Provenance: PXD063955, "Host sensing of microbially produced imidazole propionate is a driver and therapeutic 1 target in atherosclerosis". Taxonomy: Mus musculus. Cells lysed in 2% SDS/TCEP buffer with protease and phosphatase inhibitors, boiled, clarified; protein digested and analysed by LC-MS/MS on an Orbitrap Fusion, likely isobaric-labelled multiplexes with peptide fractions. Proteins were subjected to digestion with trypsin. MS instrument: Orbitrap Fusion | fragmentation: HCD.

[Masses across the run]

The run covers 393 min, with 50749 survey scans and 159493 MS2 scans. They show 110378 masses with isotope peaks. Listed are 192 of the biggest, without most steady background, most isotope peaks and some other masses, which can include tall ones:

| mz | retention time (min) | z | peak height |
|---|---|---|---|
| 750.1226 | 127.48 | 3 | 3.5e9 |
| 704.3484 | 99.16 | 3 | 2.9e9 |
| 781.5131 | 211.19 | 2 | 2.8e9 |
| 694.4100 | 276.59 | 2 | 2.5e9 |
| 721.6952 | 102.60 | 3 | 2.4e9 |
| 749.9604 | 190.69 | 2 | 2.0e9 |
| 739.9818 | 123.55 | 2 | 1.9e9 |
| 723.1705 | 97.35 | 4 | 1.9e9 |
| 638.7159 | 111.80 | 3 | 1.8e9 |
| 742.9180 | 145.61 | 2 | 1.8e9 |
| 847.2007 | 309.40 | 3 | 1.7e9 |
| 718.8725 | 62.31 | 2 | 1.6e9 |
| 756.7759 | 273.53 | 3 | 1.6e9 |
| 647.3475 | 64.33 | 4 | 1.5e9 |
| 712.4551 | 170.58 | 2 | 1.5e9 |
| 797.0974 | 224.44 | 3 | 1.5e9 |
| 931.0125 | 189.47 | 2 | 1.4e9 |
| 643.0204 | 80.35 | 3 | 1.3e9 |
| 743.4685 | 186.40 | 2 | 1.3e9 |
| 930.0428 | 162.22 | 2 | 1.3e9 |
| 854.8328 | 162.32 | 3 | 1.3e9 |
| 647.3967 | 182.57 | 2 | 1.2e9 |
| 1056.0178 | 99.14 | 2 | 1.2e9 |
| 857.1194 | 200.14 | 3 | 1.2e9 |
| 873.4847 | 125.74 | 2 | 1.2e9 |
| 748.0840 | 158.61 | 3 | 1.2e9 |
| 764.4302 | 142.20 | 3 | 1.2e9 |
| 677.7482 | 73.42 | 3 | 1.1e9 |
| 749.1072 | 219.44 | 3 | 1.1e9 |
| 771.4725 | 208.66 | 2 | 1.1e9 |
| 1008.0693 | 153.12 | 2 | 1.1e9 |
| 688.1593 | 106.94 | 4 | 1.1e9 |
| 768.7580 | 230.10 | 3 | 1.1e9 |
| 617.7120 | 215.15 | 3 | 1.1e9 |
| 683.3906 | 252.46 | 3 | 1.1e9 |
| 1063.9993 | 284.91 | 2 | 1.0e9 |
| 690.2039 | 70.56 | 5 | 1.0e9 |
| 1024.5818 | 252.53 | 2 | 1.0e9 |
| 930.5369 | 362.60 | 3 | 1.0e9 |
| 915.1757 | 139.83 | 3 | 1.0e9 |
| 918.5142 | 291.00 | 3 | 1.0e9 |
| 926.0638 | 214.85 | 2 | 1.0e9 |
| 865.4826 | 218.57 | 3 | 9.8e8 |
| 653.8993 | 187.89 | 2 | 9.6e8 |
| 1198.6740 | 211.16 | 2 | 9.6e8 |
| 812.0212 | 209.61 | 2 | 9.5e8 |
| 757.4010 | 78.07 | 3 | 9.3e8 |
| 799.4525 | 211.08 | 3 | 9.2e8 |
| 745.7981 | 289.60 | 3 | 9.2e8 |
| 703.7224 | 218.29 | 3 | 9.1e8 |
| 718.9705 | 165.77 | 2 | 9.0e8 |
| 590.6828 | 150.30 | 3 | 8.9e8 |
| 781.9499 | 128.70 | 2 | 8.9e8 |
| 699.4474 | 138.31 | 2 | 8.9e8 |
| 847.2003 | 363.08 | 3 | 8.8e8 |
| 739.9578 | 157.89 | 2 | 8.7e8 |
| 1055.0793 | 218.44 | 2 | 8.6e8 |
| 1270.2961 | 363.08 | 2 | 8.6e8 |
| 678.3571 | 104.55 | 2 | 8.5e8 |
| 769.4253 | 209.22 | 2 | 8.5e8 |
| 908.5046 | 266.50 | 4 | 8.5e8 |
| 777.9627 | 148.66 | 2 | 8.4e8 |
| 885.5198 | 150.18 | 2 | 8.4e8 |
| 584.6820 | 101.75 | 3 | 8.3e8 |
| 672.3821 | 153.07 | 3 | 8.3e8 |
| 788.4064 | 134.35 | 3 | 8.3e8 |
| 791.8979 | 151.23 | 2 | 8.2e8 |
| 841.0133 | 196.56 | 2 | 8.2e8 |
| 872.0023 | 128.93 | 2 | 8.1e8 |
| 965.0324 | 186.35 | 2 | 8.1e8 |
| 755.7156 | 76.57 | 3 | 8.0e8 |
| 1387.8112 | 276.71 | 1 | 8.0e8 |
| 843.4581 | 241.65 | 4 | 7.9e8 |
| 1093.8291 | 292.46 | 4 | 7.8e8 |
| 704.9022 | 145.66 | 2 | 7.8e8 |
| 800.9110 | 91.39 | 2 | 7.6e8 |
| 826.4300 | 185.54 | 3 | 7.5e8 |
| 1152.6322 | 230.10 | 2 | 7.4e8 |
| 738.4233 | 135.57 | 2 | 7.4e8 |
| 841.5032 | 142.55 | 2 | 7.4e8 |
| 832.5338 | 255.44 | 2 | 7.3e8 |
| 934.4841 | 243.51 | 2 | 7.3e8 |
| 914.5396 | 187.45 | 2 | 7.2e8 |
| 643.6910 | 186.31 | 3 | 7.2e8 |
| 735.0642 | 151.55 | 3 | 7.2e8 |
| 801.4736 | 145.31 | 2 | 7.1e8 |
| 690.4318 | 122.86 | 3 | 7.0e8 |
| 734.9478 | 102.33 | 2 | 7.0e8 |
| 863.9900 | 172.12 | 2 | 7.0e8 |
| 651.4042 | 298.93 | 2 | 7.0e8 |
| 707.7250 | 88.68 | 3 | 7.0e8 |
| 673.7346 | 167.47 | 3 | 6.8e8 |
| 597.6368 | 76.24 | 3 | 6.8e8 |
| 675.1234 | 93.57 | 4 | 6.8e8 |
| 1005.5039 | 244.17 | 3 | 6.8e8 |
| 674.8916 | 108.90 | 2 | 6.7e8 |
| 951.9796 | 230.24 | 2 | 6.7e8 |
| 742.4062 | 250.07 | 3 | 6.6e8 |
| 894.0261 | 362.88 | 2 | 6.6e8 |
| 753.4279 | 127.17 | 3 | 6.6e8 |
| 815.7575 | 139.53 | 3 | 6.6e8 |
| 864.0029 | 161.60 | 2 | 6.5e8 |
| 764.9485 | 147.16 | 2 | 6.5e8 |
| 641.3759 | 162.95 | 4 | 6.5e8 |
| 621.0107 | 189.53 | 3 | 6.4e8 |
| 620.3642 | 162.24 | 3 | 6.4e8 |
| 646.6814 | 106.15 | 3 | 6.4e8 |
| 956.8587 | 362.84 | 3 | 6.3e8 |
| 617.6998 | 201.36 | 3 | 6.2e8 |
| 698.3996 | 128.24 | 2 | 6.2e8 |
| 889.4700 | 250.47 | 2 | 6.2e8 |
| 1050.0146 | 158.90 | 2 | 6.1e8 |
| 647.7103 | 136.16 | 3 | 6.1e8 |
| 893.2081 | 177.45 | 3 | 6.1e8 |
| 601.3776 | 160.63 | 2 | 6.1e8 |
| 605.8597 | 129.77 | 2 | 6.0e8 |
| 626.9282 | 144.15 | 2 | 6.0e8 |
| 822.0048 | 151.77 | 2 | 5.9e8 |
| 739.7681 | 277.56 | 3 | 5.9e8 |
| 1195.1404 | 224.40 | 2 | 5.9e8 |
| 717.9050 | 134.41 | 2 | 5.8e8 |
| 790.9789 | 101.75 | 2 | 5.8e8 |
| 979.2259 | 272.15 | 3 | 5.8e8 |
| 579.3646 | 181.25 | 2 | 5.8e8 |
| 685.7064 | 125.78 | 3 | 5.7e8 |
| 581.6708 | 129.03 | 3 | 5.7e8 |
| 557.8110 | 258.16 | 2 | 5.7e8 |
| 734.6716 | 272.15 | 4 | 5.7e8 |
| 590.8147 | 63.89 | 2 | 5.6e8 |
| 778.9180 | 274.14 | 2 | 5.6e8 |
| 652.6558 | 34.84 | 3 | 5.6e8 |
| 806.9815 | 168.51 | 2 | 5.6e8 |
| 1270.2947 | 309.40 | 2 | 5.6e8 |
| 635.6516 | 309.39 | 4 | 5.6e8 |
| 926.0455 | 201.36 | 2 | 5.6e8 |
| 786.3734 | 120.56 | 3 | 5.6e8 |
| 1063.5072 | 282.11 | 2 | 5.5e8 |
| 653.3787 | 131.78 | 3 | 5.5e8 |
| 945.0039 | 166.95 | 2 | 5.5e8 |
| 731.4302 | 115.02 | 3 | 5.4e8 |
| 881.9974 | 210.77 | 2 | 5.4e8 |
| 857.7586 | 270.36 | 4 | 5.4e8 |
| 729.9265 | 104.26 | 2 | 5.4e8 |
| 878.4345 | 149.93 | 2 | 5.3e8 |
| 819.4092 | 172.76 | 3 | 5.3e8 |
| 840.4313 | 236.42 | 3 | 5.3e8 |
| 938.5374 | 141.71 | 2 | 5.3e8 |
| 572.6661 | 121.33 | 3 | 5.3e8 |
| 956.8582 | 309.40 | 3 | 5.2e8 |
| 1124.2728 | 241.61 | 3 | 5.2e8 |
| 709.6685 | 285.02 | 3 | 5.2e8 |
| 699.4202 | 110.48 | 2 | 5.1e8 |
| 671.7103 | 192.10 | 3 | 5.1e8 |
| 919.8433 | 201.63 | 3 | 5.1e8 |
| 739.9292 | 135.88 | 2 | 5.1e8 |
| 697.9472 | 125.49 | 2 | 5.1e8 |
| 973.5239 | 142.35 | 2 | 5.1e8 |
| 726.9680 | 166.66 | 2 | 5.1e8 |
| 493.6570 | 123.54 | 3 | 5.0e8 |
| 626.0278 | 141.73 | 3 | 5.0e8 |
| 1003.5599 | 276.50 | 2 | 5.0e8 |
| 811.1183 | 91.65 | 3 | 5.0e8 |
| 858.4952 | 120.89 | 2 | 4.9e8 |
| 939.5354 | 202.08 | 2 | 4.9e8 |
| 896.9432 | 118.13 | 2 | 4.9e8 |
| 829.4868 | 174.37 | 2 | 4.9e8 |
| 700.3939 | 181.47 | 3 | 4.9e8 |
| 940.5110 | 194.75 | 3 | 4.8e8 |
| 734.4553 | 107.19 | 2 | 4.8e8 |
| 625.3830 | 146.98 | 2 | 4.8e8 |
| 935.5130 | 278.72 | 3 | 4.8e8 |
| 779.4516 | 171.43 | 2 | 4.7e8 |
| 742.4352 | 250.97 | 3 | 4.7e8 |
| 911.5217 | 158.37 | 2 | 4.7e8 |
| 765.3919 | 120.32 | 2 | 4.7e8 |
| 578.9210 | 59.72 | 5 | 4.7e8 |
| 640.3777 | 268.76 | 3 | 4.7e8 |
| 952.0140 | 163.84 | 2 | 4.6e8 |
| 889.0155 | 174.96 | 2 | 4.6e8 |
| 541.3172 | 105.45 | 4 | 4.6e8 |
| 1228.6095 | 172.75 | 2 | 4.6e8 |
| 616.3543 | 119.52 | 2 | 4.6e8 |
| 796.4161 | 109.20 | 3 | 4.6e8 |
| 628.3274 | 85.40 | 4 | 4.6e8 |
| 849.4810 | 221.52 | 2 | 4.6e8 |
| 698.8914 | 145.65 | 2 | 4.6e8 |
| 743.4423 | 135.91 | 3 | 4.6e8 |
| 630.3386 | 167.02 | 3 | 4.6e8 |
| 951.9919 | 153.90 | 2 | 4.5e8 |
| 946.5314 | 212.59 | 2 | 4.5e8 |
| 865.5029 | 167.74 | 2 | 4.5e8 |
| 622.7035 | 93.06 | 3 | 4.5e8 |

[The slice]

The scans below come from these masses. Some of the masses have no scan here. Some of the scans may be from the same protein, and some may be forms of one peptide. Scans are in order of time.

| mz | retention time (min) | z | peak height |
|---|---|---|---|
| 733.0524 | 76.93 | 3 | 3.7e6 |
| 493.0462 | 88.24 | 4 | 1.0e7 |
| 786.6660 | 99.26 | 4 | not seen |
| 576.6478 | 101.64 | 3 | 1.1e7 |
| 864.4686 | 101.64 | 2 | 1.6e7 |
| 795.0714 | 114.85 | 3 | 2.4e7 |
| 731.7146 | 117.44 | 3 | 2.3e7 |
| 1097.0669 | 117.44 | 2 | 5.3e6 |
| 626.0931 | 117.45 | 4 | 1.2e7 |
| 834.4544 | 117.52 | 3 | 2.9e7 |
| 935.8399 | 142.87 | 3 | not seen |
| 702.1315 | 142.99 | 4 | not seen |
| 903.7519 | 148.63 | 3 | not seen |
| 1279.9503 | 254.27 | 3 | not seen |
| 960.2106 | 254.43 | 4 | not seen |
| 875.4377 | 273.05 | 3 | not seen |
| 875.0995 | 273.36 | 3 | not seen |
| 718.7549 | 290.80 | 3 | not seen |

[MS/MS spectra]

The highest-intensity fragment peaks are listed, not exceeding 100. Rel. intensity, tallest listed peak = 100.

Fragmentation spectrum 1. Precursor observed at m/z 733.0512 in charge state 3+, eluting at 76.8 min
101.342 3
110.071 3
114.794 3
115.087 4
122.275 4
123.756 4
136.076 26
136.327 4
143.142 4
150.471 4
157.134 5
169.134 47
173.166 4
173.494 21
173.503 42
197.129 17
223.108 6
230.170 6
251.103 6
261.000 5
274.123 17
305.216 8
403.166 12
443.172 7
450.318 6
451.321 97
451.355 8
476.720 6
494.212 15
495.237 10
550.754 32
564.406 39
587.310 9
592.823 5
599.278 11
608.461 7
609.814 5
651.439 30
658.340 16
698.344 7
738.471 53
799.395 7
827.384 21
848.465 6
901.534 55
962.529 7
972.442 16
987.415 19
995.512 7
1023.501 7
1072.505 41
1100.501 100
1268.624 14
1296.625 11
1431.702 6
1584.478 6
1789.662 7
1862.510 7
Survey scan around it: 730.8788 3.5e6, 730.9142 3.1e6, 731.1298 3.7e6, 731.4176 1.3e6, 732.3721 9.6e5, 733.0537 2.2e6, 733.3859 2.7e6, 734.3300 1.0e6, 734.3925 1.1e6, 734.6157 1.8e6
Explained peaks: 451.32 y1 +K[+304.2071], 564.41 y2 +L, 651.44 y3 +S, 738.47 y4 +S, 901.53 y5 +Y, 848.47 y12^2+, 962.53 y14^2+ +EV, 274.12 b2 +IC[+57.0215], 403.17 b3 +E, 658.34 b5 +VR, 972.44 b8 +PC[+57.0215]G, 1100.50 b9 +Q, 550.75 b9^2+, 599.28 b10^2+ +P, 1296.63 b11 +V, 1072.51 a9, 1268.62 a11, 169.13 int PV-28, 197.13 int PV, 223.11 int YS-28, 251.10 int YS, 443.17 int PC[+57.0215]GQ, 136.08 immonium Y, 305.22 whole tag
Assignment: IC[+57.0215]EVRPC[+57.0215]GQPVYSSLK[+304.2071] (confident)

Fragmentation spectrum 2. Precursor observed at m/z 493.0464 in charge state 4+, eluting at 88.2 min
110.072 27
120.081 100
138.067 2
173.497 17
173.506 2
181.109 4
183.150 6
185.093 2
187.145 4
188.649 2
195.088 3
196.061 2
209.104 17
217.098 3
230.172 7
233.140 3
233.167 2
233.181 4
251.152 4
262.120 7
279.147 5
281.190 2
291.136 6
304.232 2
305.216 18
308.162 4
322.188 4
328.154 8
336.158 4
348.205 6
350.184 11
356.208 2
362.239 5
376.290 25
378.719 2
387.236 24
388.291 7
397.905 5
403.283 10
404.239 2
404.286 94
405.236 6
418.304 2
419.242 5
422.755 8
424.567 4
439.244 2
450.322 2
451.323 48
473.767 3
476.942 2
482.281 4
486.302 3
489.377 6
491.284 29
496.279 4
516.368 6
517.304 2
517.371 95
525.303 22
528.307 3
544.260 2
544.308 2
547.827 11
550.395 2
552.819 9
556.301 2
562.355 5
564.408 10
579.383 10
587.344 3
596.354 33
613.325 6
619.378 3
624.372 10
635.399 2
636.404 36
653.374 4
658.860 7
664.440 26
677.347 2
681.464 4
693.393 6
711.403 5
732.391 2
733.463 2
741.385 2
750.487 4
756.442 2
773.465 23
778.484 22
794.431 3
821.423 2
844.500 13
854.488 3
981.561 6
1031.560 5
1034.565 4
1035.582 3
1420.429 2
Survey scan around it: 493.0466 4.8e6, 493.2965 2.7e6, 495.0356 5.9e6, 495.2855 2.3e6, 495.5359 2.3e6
Explained peaks: 451.32 y1 +K[+304.2071], 579.38 y2 +Q, 636.40 y3 +G, 773.47 y4 +H, 387.24 y4^2+, 844.50 y5 +A, 422.76 y5^2+, 981.56 y6 +H, 491.28 y6^2+, 547.83 y7^2+ +L, 596.35 y8^2+ +P, 397.91 y8^3+, 653.37 y9^2+ +N, 404.29 b1 +[+304.2071]-V, 517.37 b2 +L, 664.44 b3 +F, 778.48 b4 +N, 562.36 y2-17, 619.38 y3-17, 756.44 y4-17, 378.72 y4-17^2+, 376.29 a1, 489.38 a2, 750.49 a4, 181.11 int HA-28, 195.09 int HG, 209.10 int HA, 251.15 int LH, 262.12 int FN, 322.19 int LHA, 348.21 int PLH, 419.24 int PLHA, 556.30 int PLHAH, 613.33 int PLHAHG, 110.07 immonium H, 120.08 immonium F, 305.22 whole tag
Assignment: [+304.2071]-VLFNPLHAHGQK[+304.2071] (confident)

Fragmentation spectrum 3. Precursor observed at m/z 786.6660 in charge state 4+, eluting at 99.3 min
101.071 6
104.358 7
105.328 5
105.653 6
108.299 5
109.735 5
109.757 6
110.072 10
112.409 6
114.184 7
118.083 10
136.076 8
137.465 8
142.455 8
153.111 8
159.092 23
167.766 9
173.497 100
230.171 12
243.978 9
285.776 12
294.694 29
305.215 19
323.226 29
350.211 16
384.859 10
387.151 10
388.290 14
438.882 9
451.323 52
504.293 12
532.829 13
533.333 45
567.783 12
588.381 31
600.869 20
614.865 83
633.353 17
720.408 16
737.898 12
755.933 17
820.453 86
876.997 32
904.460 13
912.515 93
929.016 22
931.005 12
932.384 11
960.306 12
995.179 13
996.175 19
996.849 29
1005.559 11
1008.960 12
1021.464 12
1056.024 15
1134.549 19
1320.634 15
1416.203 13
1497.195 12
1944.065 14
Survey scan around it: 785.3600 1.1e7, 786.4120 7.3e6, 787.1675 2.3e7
Explained peaks: 451.32 y1 +K[+304.2071], 588.38 y2 +H, 294.69 y2^2+, 1134.55 y6, 567.78 y6^2+, 1320.63 y7 +W, 633.35 b3 +[+304.2071]-EAQ, 533.33 b4^2+ +K[+304.2071], 614.87 b5^2+ +Y, 720.41 b7^2+ +PN, 755.93 b8^2+ +A, 820.45 b9^2+ +E, 877.00 b10^2+ +L, 912.52 b11^2+ +A, 1005.56 b12^2+ +W, 350.21 y3-18^2+, 387.15 int QEE, 101.07 immonium Q, 110.07 immonium H, 136.08 immonium Y, 159.09 immonium W, 305.22 whole tag
Assignment: [+304.2071]-EAQK[+304.2071]YPNAELAWC[+57.0215]QEEHK[+304.2071] (confident)

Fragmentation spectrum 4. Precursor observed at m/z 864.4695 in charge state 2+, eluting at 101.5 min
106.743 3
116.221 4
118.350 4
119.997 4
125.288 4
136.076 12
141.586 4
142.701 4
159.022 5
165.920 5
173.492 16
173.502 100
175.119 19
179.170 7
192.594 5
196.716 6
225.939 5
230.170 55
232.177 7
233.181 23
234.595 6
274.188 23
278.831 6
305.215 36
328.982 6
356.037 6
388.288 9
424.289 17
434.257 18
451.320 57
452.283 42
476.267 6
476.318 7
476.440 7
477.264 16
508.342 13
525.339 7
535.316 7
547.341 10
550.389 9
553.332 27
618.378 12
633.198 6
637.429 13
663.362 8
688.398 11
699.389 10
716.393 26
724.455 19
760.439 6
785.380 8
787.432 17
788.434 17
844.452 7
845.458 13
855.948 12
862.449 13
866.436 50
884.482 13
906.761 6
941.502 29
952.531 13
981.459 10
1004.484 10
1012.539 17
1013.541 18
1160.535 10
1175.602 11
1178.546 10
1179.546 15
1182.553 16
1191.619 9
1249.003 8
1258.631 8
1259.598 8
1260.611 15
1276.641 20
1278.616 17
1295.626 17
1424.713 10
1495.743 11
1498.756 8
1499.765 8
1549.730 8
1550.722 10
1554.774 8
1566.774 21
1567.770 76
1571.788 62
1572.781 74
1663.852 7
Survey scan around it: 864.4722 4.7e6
Explained peaks: 451.32 y1 +K[+304.2071], 550.39 y2 +V, 637.43 y3 +S, 724.46 y4 +S, 884.48 y5 +C[+57.0215], 941.50 y6 +G, 1012.54 y7 +A, 1175.60 y8 +Y, 1276.64 y9 +T, 452.28 b1 +[+304.2071]-F, 553.33 b2 +T, 716.39 b3 +Y, 787.43 b4 +A, 844.45 b5 +G, 1004.48 b6 +C[+57.0215], 1178.55 b8 +SS, 1258.63 y9-18, 535.32 b2-18, 1160.54 b8-18, 1259.60 b9-18, 424.29 a1, 525.34 a2, 688.40 a3, 855.95 parent-17^2+, 136.08 immonium Y, 305.22 whole tag, 788.43 b4 13C, 1013.54 y7 13C
Assignment: [+304.2071]-FTYAGC[+57.0215]SSVK[+304.2071] (confident)
Probable co-eluting peptide: [+304.2071]-ELAEDGYSGVEVR (2+), giving 175.12 y1, 274.19 y2, 547.34 b2, 618.38 b3, 862.45 b5, 866.44 y8, 981.46 y9

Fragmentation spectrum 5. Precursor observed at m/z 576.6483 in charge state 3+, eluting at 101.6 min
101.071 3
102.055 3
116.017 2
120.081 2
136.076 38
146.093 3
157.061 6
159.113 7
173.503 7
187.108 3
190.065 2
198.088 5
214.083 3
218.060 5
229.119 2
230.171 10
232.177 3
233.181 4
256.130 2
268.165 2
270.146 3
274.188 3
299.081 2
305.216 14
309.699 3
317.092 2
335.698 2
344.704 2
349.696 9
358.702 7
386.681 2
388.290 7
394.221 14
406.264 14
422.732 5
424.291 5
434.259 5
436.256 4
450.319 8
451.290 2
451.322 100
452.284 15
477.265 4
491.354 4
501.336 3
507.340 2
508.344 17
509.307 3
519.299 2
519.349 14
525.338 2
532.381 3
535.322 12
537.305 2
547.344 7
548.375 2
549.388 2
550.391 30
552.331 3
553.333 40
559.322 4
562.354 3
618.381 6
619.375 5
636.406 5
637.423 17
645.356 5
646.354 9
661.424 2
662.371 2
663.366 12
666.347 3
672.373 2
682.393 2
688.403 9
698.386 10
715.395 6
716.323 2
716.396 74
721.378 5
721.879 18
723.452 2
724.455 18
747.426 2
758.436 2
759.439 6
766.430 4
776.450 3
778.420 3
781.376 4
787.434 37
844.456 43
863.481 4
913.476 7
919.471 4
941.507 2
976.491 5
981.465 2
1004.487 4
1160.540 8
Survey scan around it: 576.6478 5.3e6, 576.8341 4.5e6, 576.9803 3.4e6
The same neutral mass as scan 4, in a different charge state and at about the same time. Recurring here: scan 4's b4, b5, b6, y1, y2, y3, y4 and y6.
Explained peaks: 451.32 y1 +K[+304.2071], 550.39 y2 +V, 637.42 y3 +S, 724.46 y4 +S, 941.51 y6 +GC[+57.0215], 452.28 b1 +[+304.2071]-F, 553.33 b2 +T, 716.40 b3 +Y, 787.43 b4 +A, 844.46 b5 +G, 1004.49 b6 +C[+57.0215], 532.38 y2-18, 535.32 b2-18, 698.39 b3-18, 1160.54 b8-18, 424.29 a1, 525.34 a2, 688.40 a3, 759.44 a4, 976.49 a6, 159.11 int SV-28, 187.11 int SV, 190.07 int GC[+57.0215]-28, 218.06 int GC[+57.0215], 120.08 immonium F, 136.08 immonium Y, 305.22 whole tag
Assignment: [+304.2071]-FTYAGC[+57.0215]SSVK[+304.2071] (confident)
Probable co-eluting peptide: [+304.2071]-GDVSISVEEGK[+304.2071] (3+), giving 477.27 b2, 508.34 y2, 663.37 b4, 766.43 y4, 776.45 b5, 863.48 b6

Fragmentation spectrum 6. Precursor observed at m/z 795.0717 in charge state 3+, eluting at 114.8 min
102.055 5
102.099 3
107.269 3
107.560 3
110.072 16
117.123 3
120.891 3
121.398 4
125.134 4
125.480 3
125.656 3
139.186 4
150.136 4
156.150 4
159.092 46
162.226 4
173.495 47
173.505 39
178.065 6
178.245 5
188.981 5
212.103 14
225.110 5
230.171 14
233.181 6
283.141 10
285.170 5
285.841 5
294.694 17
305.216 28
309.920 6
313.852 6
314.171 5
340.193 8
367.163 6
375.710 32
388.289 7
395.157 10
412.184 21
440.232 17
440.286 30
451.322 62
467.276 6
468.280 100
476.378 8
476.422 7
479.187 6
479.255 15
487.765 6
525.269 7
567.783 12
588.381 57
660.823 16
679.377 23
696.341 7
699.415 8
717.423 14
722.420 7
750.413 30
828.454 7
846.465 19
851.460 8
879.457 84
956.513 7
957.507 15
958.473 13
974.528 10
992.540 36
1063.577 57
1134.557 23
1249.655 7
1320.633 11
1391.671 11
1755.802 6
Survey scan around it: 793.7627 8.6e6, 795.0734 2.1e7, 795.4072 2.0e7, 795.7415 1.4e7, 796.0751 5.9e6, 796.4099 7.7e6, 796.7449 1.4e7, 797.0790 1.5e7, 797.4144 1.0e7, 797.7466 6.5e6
Compared with scan 3, this peptide measures about 760.44 Da lighter. Recurring here: that scan's y1, y2, y2^2+, y6, y6^2+ and y7.
Explained peaks: 451.32 y1 +K[+304.2071], 588.38 y2 +H, 294.69 y2^2+, 717.42 y3 +E, 846.47 y4 +E, 974.53 y5 +Q, 487.77 y5^2+, 1134.56 y6 +C[+57.0215], 567.78 y6^2+, 1320.63 y7 +W, 660.82 y7^2+, 1391.67 y8 +A, 696.34 y8^2+, 958.47 y13^2+, 468.28 b1 +[+304.2071]-Y, 679.38 b3 +PN, 750.41 b4 +A, 879.46 b5 +E, 992.54 b6 +L, 1063.58 b7 +A, 1249.66 b8 +W, 699.42 y3-18, 828.45 y4-18, 956.51 y5-18, 957.51 y5-17, 479.26 y5-17^2+, 440.29 a1, 722.42 a4, 851.46 a5, 212.10 int PN, 283.14 int PNA, 314.17 int AEL, 412.18 int PNAE, 525.27 int PNAEL, 102.06 immonium E, 110.07 immonium H, 159.09 immonium W, 305.22 whole tag
Assignment: [+304.2071]-YPNAELAWC[+57.0215]QEEHK[+304.2071] (confident)

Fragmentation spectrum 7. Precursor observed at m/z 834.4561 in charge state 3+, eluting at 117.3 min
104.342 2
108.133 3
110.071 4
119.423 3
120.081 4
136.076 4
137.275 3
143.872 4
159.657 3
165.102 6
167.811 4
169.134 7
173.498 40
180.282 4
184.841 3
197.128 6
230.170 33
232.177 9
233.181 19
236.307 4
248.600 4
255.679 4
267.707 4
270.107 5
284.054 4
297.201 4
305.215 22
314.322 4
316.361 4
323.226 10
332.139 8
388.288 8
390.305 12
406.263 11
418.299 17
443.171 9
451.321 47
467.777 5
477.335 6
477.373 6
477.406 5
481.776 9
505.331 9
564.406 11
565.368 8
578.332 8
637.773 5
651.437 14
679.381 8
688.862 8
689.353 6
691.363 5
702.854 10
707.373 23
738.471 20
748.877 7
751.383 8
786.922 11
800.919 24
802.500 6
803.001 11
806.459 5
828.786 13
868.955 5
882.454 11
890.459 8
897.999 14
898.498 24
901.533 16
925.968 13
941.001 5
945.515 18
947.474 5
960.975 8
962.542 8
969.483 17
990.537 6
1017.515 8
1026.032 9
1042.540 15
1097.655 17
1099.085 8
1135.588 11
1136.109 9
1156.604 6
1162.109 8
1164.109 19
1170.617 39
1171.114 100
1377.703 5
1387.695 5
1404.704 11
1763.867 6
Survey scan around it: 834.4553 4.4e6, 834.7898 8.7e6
Compared with scan 1, the neutral mass is about 304.21 Da heavier. Shared peaks include scan 1's y1, y2, y3, y4 and y5. Shifted by that mass, divided by the ion's charge: scan 1's b2 to 578.33, b3 to 707.37, b5 to 962.54, b9 to 1404.70, b9^2+ to 702.85.
Explained peaks: 451.32 y1 +K[+304.2071], 564.41 y2 +L, 651.44 y3 +S, 738.47 y4 +S, 901.53 y5 +Y, 1097.66 y7 +PV, 898.00 y13^2+, 1042.54 y15^2+ +C[+57.0215]E, 418.30 b1 +[+304.2071]-I, 578.33 b2 +C[+57.0215], 707.37 b3 +E, 962.54 b5 +VR, 481.78 b5^2+, 1404.70 b9, 702.85 b9^2+, 751.38 b10^2+ +P, 800.92 b11^2+ +V, 882.45 b12^2+ +Y, 925.97 b13^2+ +S, 969.48 b14^2+ +S, 1026.03 b15^2+ +L, 945.52 b5-17, 960.98 b14-17^2+, 1017.52 b15-17^2+, 390.31 a1, 679.38 a3, 828.79 parent-17^3+, 443.17 int PC[+57.0215]GQ, 136.08 immonium Y, 305.22 whole tag, 898.50 y13^2+ 13C
Assignment: [+304.2071]-IC[+57.0215]EVRPC[+57.0215]GQPVYSSLK[+304.2071] (confident)

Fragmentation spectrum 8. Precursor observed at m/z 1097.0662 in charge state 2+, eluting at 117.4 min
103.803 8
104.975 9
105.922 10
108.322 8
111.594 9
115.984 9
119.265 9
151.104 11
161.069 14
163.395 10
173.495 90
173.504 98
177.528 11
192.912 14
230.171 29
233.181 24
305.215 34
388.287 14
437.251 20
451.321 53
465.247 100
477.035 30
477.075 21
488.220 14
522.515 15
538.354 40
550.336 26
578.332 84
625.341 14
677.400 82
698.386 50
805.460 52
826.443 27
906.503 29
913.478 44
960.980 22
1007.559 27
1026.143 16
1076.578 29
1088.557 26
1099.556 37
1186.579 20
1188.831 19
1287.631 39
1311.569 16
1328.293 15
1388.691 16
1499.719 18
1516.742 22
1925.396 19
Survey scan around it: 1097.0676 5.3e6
Explained peaks: 451.32 y1 +K[+304.2071], 538.35 y2 +S, 698.39 y3 +C[+57.0215], 826.44 y4 +Q, 913.48 y5 +S, 1099.56 y6 +W, 1186.58 y7 +S, 1287.63 y8 +T, 1388.69 y9 +T, 1516.74 y10 +Q, 465.25 b1 +[+304.2071]-C[+57.0215], 578.33 b2 +I, 677.40 b3 +V, 805.46 b4 +Q, 906.50 b5 +T, 1007.56 b6 +T, 1499.72 y10-17, 1076.58 b7-18, 437.25 a1, 550.34 a2, 1088.56 parent-17^2+, 305.22 whole tag
Assignment: [+304.2071]-C[+57.0215]IVQTTSWSQC[+57.0215]SK[+304.2071] (confident)

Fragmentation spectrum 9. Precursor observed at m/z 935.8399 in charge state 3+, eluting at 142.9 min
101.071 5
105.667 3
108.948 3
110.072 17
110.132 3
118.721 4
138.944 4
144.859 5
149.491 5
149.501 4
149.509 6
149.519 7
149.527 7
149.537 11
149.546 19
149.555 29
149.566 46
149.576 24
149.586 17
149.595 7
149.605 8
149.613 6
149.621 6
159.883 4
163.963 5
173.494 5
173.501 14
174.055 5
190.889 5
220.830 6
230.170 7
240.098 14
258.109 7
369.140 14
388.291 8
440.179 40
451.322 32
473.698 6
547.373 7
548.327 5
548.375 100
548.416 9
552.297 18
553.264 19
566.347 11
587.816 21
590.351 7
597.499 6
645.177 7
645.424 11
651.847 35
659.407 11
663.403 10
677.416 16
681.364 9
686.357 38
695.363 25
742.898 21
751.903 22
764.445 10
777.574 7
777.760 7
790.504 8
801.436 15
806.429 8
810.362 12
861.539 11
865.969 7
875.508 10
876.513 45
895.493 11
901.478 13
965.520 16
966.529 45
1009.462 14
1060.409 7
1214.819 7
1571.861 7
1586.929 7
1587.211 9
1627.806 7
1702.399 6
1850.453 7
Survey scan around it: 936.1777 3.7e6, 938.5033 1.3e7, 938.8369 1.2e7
Explained peaks: 451.32 y1 +K[+304.2071], 566.35 y2 +D, 876.51 y5 +PNV, 663.40 b4, 764.45 b5 +T, 895.49 b6 +M, 966.53 b7 +A, 552.30 b8^2+ +H, 587.82 b9^2+ +A, 651.85 b10^2+ +Q, 695.36 b11^2+ +S, 751.90 b12^2+ +L, 801.44 b13^2+ +V, 865.97 b14^2+ +E, 901.48 b15^2+ +A, 965.52 b16^2+ +Q, 686.36 b11-18^2+, 742.90 b12-18^2+, 101.07 immonium Q, 110.07 immonium H
Assignment: [+304.2071]-SSLATMAHAQSLVEAQPNVDK[+304.2071] (confident)

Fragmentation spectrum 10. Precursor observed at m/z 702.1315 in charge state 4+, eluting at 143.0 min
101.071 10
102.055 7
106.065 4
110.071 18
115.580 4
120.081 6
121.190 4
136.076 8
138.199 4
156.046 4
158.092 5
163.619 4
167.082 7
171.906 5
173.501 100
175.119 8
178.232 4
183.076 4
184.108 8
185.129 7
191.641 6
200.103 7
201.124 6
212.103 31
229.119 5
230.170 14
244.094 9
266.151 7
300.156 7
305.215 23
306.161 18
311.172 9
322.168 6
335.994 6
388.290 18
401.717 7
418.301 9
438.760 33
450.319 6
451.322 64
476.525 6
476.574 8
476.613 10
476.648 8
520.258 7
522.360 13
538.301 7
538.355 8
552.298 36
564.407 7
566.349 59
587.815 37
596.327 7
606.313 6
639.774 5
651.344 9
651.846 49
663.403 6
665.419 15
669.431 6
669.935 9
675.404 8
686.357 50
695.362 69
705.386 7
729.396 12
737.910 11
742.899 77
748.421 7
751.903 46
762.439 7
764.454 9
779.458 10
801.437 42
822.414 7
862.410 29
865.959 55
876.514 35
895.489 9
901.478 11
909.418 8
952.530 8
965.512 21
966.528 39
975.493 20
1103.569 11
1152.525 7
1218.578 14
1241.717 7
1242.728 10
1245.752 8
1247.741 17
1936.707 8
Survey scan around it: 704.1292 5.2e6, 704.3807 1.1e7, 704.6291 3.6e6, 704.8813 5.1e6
Same neutral mass as scan 9, in a different charge state and at about the same time. Shared peaks include that scan's b12^2+, b13^2+, b14^2+, b15^2+, b16^2+, y1, y2 and y5.
Explained peaks: 451.32 y1 +K[+304.2071], 566.35 y2 +D, 665.42 y3 +V, 779.46 y4 +N, 876.51 y5 +P, 438.76 y5^2+, 663.40 b4, 764.45 b5 +T, 895.49 b6 +M, 966.53 b7 +A, 552.30 b8^2+ +H, 587.82 b9^2+ +A, 651.85 b10^2+ +Q, 695.36 b11^2+ +S, 751.90 b12^2+ +L, 801.44 b13^2+ +V, 865.96 b14^2+ +E, 901.48 b15^2+ +A, 965.51 b16^2+ +Q, 762.44 y4-17, 686.36 b11-18^2+, 742.90 b12-18^2+, 184.11 int PN-28, 185.13 int LA, 200.10 int AQ, 201.12 int SL, 212.10 int PN, 229.12 int VE, 300.16 int VEA, 311.17 int PNV, 101.07 immonium Q, 102.06 immonium E, 110.07 immonium H, 305.22 whole tag
Assignment: [+304.2071]-SSLATMAHAQSLVEAQPNVDK[+304.2071] (confident)

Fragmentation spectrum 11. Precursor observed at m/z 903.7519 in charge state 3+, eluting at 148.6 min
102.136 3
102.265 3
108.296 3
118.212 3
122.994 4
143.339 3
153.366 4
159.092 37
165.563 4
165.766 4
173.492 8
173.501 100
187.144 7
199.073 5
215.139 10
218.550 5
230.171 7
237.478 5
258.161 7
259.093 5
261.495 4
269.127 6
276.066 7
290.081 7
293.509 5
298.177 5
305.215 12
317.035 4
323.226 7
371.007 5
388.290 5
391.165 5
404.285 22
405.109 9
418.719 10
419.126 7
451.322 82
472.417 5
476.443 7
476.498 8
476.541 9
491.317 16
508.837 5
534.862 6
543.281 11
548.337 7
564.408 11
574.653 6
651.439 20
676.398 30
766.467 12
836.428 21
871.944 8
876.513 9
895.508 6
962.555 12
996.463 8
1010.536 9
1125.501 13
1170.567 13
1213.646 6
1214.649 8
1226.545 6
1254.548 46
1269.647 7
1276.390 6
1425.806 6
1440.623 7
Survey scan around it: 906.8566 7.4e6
Explained peaks: 451.32 y1 +K[+304.2071], 564.41 y2 +I, 651.44 y3 +S, 766.47 y4 +D, 895.51 y5 +E, 1010.54 y6 +D, 1170.57 y7 +C[+57.0215], 1269.65 y8 +V, 404.29 b1 +[+304.2071]-V, 491.32 b2 +S, 548.34 b3 +G, 676.40 b4 +Q, 836.43 b5 +C[+57.0215], 996.46 b6 +C[+57.0215], 1125.50 b7 +E, 1254.55 b8 +E, 1440.62 b9 +W, 1226.55 a8, 259.09 int EE, 276.07 int C[+57.0215]D, 290.08 int C[+57.0215]E, 405.11 int C[+57.0215]DE, 419.13 int C[+57.0215]EE, 159.09 immonium W, 305.22 whole tag
Assignment: [+304.2071]-VSGQC[+57.0215]C[+57.0215]EEWVC[+57.0215]DEDSIK[+304.2071] (confident)

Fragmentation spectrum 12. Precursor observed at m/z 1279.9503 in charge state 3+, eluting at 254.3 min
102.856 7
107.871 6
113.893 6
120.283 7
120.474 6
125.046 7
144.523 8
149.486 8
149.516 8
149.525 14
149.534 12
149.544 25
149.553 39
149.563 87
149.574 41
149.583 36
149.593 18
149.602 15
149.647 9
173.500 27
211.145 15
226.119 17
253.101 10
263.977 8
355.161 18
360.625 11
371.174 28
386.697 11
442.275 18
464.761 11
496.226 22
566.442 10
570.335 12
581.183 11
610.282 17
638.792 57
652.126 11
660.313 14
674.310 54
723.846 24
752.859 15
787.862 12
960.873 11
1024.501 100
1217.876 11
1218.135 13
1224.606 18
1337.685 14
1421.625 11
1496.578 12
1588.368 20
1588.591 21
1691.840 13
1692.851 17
Explained peaks: 1024.50 y9, 442.28 b1 +[+304.2071]-H, 570.34 b2 +Q, 496.23 b5^2+ +C[+57.0215]TC[+57.0215], 610.28 b7^2+ +ID, 638.79 b8^2+ +G, 674.31 b9^2+ +A, 723.85 b10^2+ +V, 355.16 int PQE, 371.17 int C[+57.0215]IP
Assignment: [+304.2071]-HQC[+57.0215]TC[+57.0215]IDGAVGC[+57.0215]IPLC[+57.0215]PQELSLPNLGC[+57.0215]PNPR (fairly confident)

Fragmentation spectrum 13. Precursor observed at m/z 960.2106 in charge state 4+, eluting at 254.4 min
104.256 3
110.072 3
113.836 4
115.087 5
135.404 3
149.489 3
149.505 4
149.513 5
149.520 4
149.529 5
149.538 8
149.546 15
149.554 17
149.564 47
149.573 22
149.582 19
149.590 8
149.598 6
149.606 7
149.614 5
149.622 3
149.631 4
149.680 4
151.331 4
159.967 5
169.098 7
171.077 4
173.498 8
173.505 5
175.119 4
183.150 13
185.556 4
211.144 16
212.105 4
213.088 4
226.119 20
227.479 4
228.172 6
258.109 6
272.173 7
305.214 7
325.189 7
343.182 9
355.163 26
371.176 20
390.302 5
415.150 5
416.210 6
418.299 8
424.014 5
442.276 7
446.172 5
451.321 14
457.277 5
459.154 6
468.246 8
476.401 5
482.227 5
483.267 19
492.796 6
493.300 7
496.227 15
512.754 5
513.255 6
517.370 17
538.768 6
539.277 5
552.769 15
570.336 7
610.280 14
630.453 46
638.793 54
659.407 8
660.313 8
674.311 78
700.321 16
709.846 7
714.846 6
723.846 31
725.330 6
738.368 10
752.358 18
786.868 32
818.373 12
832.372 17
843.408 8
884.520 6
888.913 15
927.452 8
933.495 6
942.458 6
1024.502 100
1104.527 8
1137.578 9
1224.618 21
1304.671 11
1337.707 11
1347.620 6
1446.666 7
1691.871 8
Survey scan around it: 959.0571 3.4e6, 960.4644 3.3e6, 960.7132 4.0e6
The same neutral mass as scan 12, in a different charge state and at about the same time. Recurring here: that scan's b1, b2, b5^2+, b7^2+, b8^2+, b9^2+, b10^2+ and y9.
Explained peaks: 175.12 y1 +R, 272.17 y2 +P, 483.27 y4 +PN, 700.32 y6 +GC[+57.0215], 927.45 y8 +NL, 1024.50 y9 +P, 512.75 y9^2+, 1137.58 y10 +L, 1224.62 y11 +S, 1337.71 y12 +L, 1691.87 y15 +PQE, 442.28 b1 +[+304.2071]-H, 570.34 b2 +Q, 416.21 b4^2+ +C[+57.0215]T, 496.23 b5^2+ +C[+57.0215], 1104.53 b6 +I, 552.77 b6^2+, 610.28 b7^2+ +D, 638.79 b8^2+ +G, 1347.62 b9 +A, 674.31 b9^2+, 723.85 b10^2+ +V, 752.36 b11^2+ +G, 832.37 b12^2+ +C[+57.0215], 888.91 b13^2+ +I, 714.85 b10-18^2+, 183.15 int IP-28, 211.14 int IP, 212.11 int PN, 226.12 int PQ, 258.11 int QE, 325.19 int LPN, 355.16 int PQE, 371.18 int C[+57.0215]IP, 446.17 int C[+57.0215]IDG, 468.25 int PQEL, 725.33 int PLC[+57.0215]PQE, 110.07 immonium H, 305.21 whole tag, 513.26 y9^2+ 13C
Assignment: [+304.2071]-HQC[+57.0215]TC[+57.0215]IDGAVGC[+57.0215]IPLC[+57.0215]PQELSLPNLGC[+57.0215]PNPR (confident)

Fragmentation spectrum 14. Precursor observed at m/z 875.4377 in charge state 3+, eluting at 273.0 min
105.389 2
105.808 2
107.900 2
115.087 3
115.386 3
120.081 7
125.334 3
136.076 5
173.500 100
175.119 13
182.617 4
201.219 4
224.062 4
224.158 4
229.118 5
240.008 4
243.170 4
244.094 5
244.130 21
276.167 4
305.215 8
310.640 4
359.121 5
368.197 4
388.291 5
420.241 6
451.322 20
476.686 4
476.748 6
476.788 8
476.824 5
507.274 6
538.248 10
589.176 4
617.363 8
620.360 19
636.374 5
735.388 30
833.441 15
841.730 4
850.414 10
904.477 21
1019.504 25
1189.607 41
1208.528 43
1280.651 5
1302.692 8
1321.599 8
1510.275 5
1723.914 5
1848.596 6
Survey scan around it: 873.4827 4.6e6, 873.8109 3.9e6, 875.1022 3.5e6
Explained peaks: 175.12 y1 +R, 276.17 y2 +T, 617.36 y5 +VEL, 833.44 y7 +SE, 904.48 y8 +A, 1019.50 y9 +D, 1189.61 y11 +GL, 1302.69 y12 +L, 420.24 b1 +[+304.2071]-D, 507.27 b2 +S, 620.36 b3 +L, 735.39 b4 +D, 850.41 b5 +D, 1208.53 b8 +QDD, 229.12 int LD, 244.09 int DQ, 359.12 int DDQ, 305.22 whole tag
Assignment: [+304.2071]-DSLDDQDDLLGLDASEVELTR picked at isotope +1 (confident)

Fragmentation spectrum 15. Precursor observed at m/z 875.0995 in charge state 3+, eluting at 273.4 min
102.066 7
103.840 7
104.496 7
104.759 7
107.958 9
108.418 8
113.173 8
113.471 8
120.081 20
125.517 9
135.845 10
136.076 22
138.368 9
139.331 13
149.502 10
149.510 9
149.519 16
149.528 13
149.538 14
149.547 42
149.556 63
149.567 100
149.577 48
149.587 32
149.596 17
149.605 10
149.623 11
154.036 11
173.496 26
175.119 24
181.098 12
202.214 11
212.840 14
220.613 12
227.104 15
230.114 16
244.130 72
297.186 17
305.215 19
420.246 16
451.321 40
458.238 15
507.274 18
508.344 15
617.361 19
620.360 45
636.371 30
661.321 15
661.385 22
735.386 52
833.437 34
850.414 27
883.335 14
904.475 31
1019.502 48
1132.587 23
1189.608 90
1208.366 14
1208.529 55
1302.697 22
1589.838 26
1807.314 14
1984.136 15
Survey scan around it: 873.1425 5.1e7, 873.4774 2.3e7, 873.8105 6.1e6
Explained peaks: 175.12 y1 +R, 617.36 y5, 833.44 y7 +SE, 904.48 y8 +A, 1019.50 y9 +D, 1132.59 y10 +L, 1189.61 y11 +G, 1302.70 y12 +L, 420.25 b1 +[+304.2071]-D, 507.27 b2 +S, 620.36 b3 +L, 735.39 b4 +D, 850.41 b5 +D, 1208.53 b8 +QDD, 305.22 whole tag
Assignment: [+304.2071]-DSLDDQDDLLGLDASEVELTR (confident)

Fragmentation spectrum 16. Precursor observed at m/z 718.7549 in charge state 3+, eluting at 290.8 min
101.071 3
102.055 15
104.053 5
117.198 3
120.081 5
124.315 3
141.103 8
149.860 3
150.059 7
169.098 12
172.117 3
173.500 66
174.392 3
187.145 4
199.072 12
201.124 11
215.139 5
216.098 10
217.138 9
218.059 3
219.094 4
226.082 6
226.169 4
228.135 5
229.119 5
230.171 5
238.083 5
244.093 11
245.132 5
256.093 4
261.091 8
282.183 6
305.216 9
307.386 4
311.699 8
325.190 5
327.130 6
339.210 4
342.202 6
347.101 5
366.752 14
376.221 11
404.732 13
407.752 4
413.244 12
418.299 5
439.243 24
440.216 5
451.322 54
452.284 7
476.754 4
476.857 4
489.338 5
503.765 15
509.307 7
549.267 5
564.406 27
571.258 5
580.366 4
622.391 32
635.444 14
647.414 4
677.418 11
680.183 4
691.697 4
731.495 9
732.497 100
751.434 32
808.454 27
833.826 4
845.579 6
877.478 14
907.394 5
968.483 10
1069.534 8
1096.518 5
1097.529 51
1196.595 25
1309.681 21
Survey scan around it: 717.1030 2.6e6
Explained peaks: 451.32 y1 +K[+304.2071], 564.41 y2 +L, 635.44 y3 +A, 732.50 y4 +P, 366.75 y4^2+, 845.58 y5 +I, 452.28 b1 +[+304.2071]-F, 509.31 b2 +G, 622.39 b3 +L, 751.43 b4 +E, 808.45 b5 +G, 968.48 b6 +C[+57.0215], 1097.53 b7 +E, 1196.60 b8 +V, 1309.68 b9 +L, 1069.53 a7, 141.10 int PA-28, 169.10 int PA, 201.12 int EV-28, 218.06 int GC[+57.0215], 229.12 int EV, 282.18 int IPA, 342.20 int EVL, 347.10 int EGC[+57.0215], 102.06 immonium E, 120.08 immonium F, 305.22 whole tag
Assignment: [+304.2071]-FGLEGC[+57.0215]EVLIPALK[+304.2071] (confident)

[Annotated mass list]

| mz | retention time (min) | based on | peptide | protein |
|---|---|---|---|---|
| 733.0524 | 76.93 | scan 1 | IC[+57.0215]EVRPC[+57.0215]GQPVYSSLK[+304.2071] | Ccn1 |
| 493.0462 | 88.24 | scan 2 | [+304.2071]-VLFNPLHAHGQK[+304.2071] | Ccn1 |
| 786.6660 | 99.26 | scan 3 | [+304.2071]-EAQK[+304.2071]YPNAELAWC[+57.0215]QEEHK[+304.2071] | Ogdh |
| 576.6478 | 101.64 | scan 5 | [+304.2071]-FTYAGC[+57.0215]SSVK[+304.2071] | Ccn1 |
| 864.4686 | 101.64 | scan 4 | [+304.2071]-FTYAGC[+57.0215]SSVK[+304.2071] | Ccn1 |
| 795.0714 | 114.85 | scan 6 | [+304.2071]-YPNAELAWC[+57.0215]QEEHK[+304.2071] | Ogdh |
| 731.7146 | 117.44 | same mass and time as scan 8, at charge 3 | [+304.2071]-C[+57.0215]IVQTTSWSQC[+57.0215]SK[+304.2071] | Ccn1 |
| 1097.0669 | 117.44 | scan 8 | [+304.2071]-C[+57.0215]IVQTTSWSQC[+57.0215]SK[+304.2071] | Ccn1 |
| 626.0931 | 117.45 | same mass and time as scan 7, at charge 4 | [+304.2071]-IC[+57.0215]EVRPC[+57.0215]GQPVYSSLK[+304.2071] | Ccn1 |
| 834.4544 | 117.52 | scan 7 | [+304.2071]-IC[+57.0215]EVRPC[+57.0215]GQPVYSSLK[+304.2071] | Ccn1 |
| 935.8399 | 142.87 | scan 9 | [+304.2071]-SSLATMAHAQSLVEAQPNVDK[+304.2071] | Ogdh |
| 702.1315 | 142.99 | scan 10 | [+304.2071]-SSLATMAHAQSLVEAQPNVDK[+304.2071] | Ogdh |
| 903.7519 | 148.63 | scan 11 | [+304.2071]-VSGQC[+57.0215]C[+57.0215]EEWVC[+57.0215]DEDSIK[+304.2071] | Ccn1 |
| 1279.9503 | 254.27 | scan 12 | [+304.2071]-HQC[+57.0215]TC[+57.0215]IDGAVGC[+57.0215]IPLC[+57.0215]PQELSLPNLGC[+57.0215]PNPR | Ccn1 |
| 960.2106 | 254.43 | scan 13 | [+304.2071]-HQC[+57.0215]TC[+57.0215]IDGAVGC[+57.0215]IPLC[+57.0215]PQELSLPNLGC[+57.0215]PNPR | Ccn1 |
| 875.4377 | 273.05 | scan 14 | [+304.2071]-DSLDDQDDLLGLDASEVELTR picked at isotope +1 | Ccn1 |
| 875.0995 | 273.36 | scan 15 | [+304.2071]-DSLDDQDDLLGLDASEVELTR | Ccn1 |
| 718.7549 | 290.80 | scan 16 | [+304.2071]-FGLEGC[+57.0215]EVLIPALK[+304.2071] | Ogdh |

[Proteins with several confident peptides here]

- Scans 1, 2, 4, 5, 7, 8, 11, 12, 13, 14 and 15: 7 peptides of CCN family member 1 (Ccn1, P18406). These scans cover residues 119-149, 153-190, 215-239, 264-279 and 296-305 of its 379 residues.
- Scans 3, 6, 9, 10 and 16: 4 peptides of 2-oxoglutarate dehydrogenase complex component E1 (Ogdh, Q60597). These scans cover residues 102-122, 278-291 and 944-961 of its 1023 residues.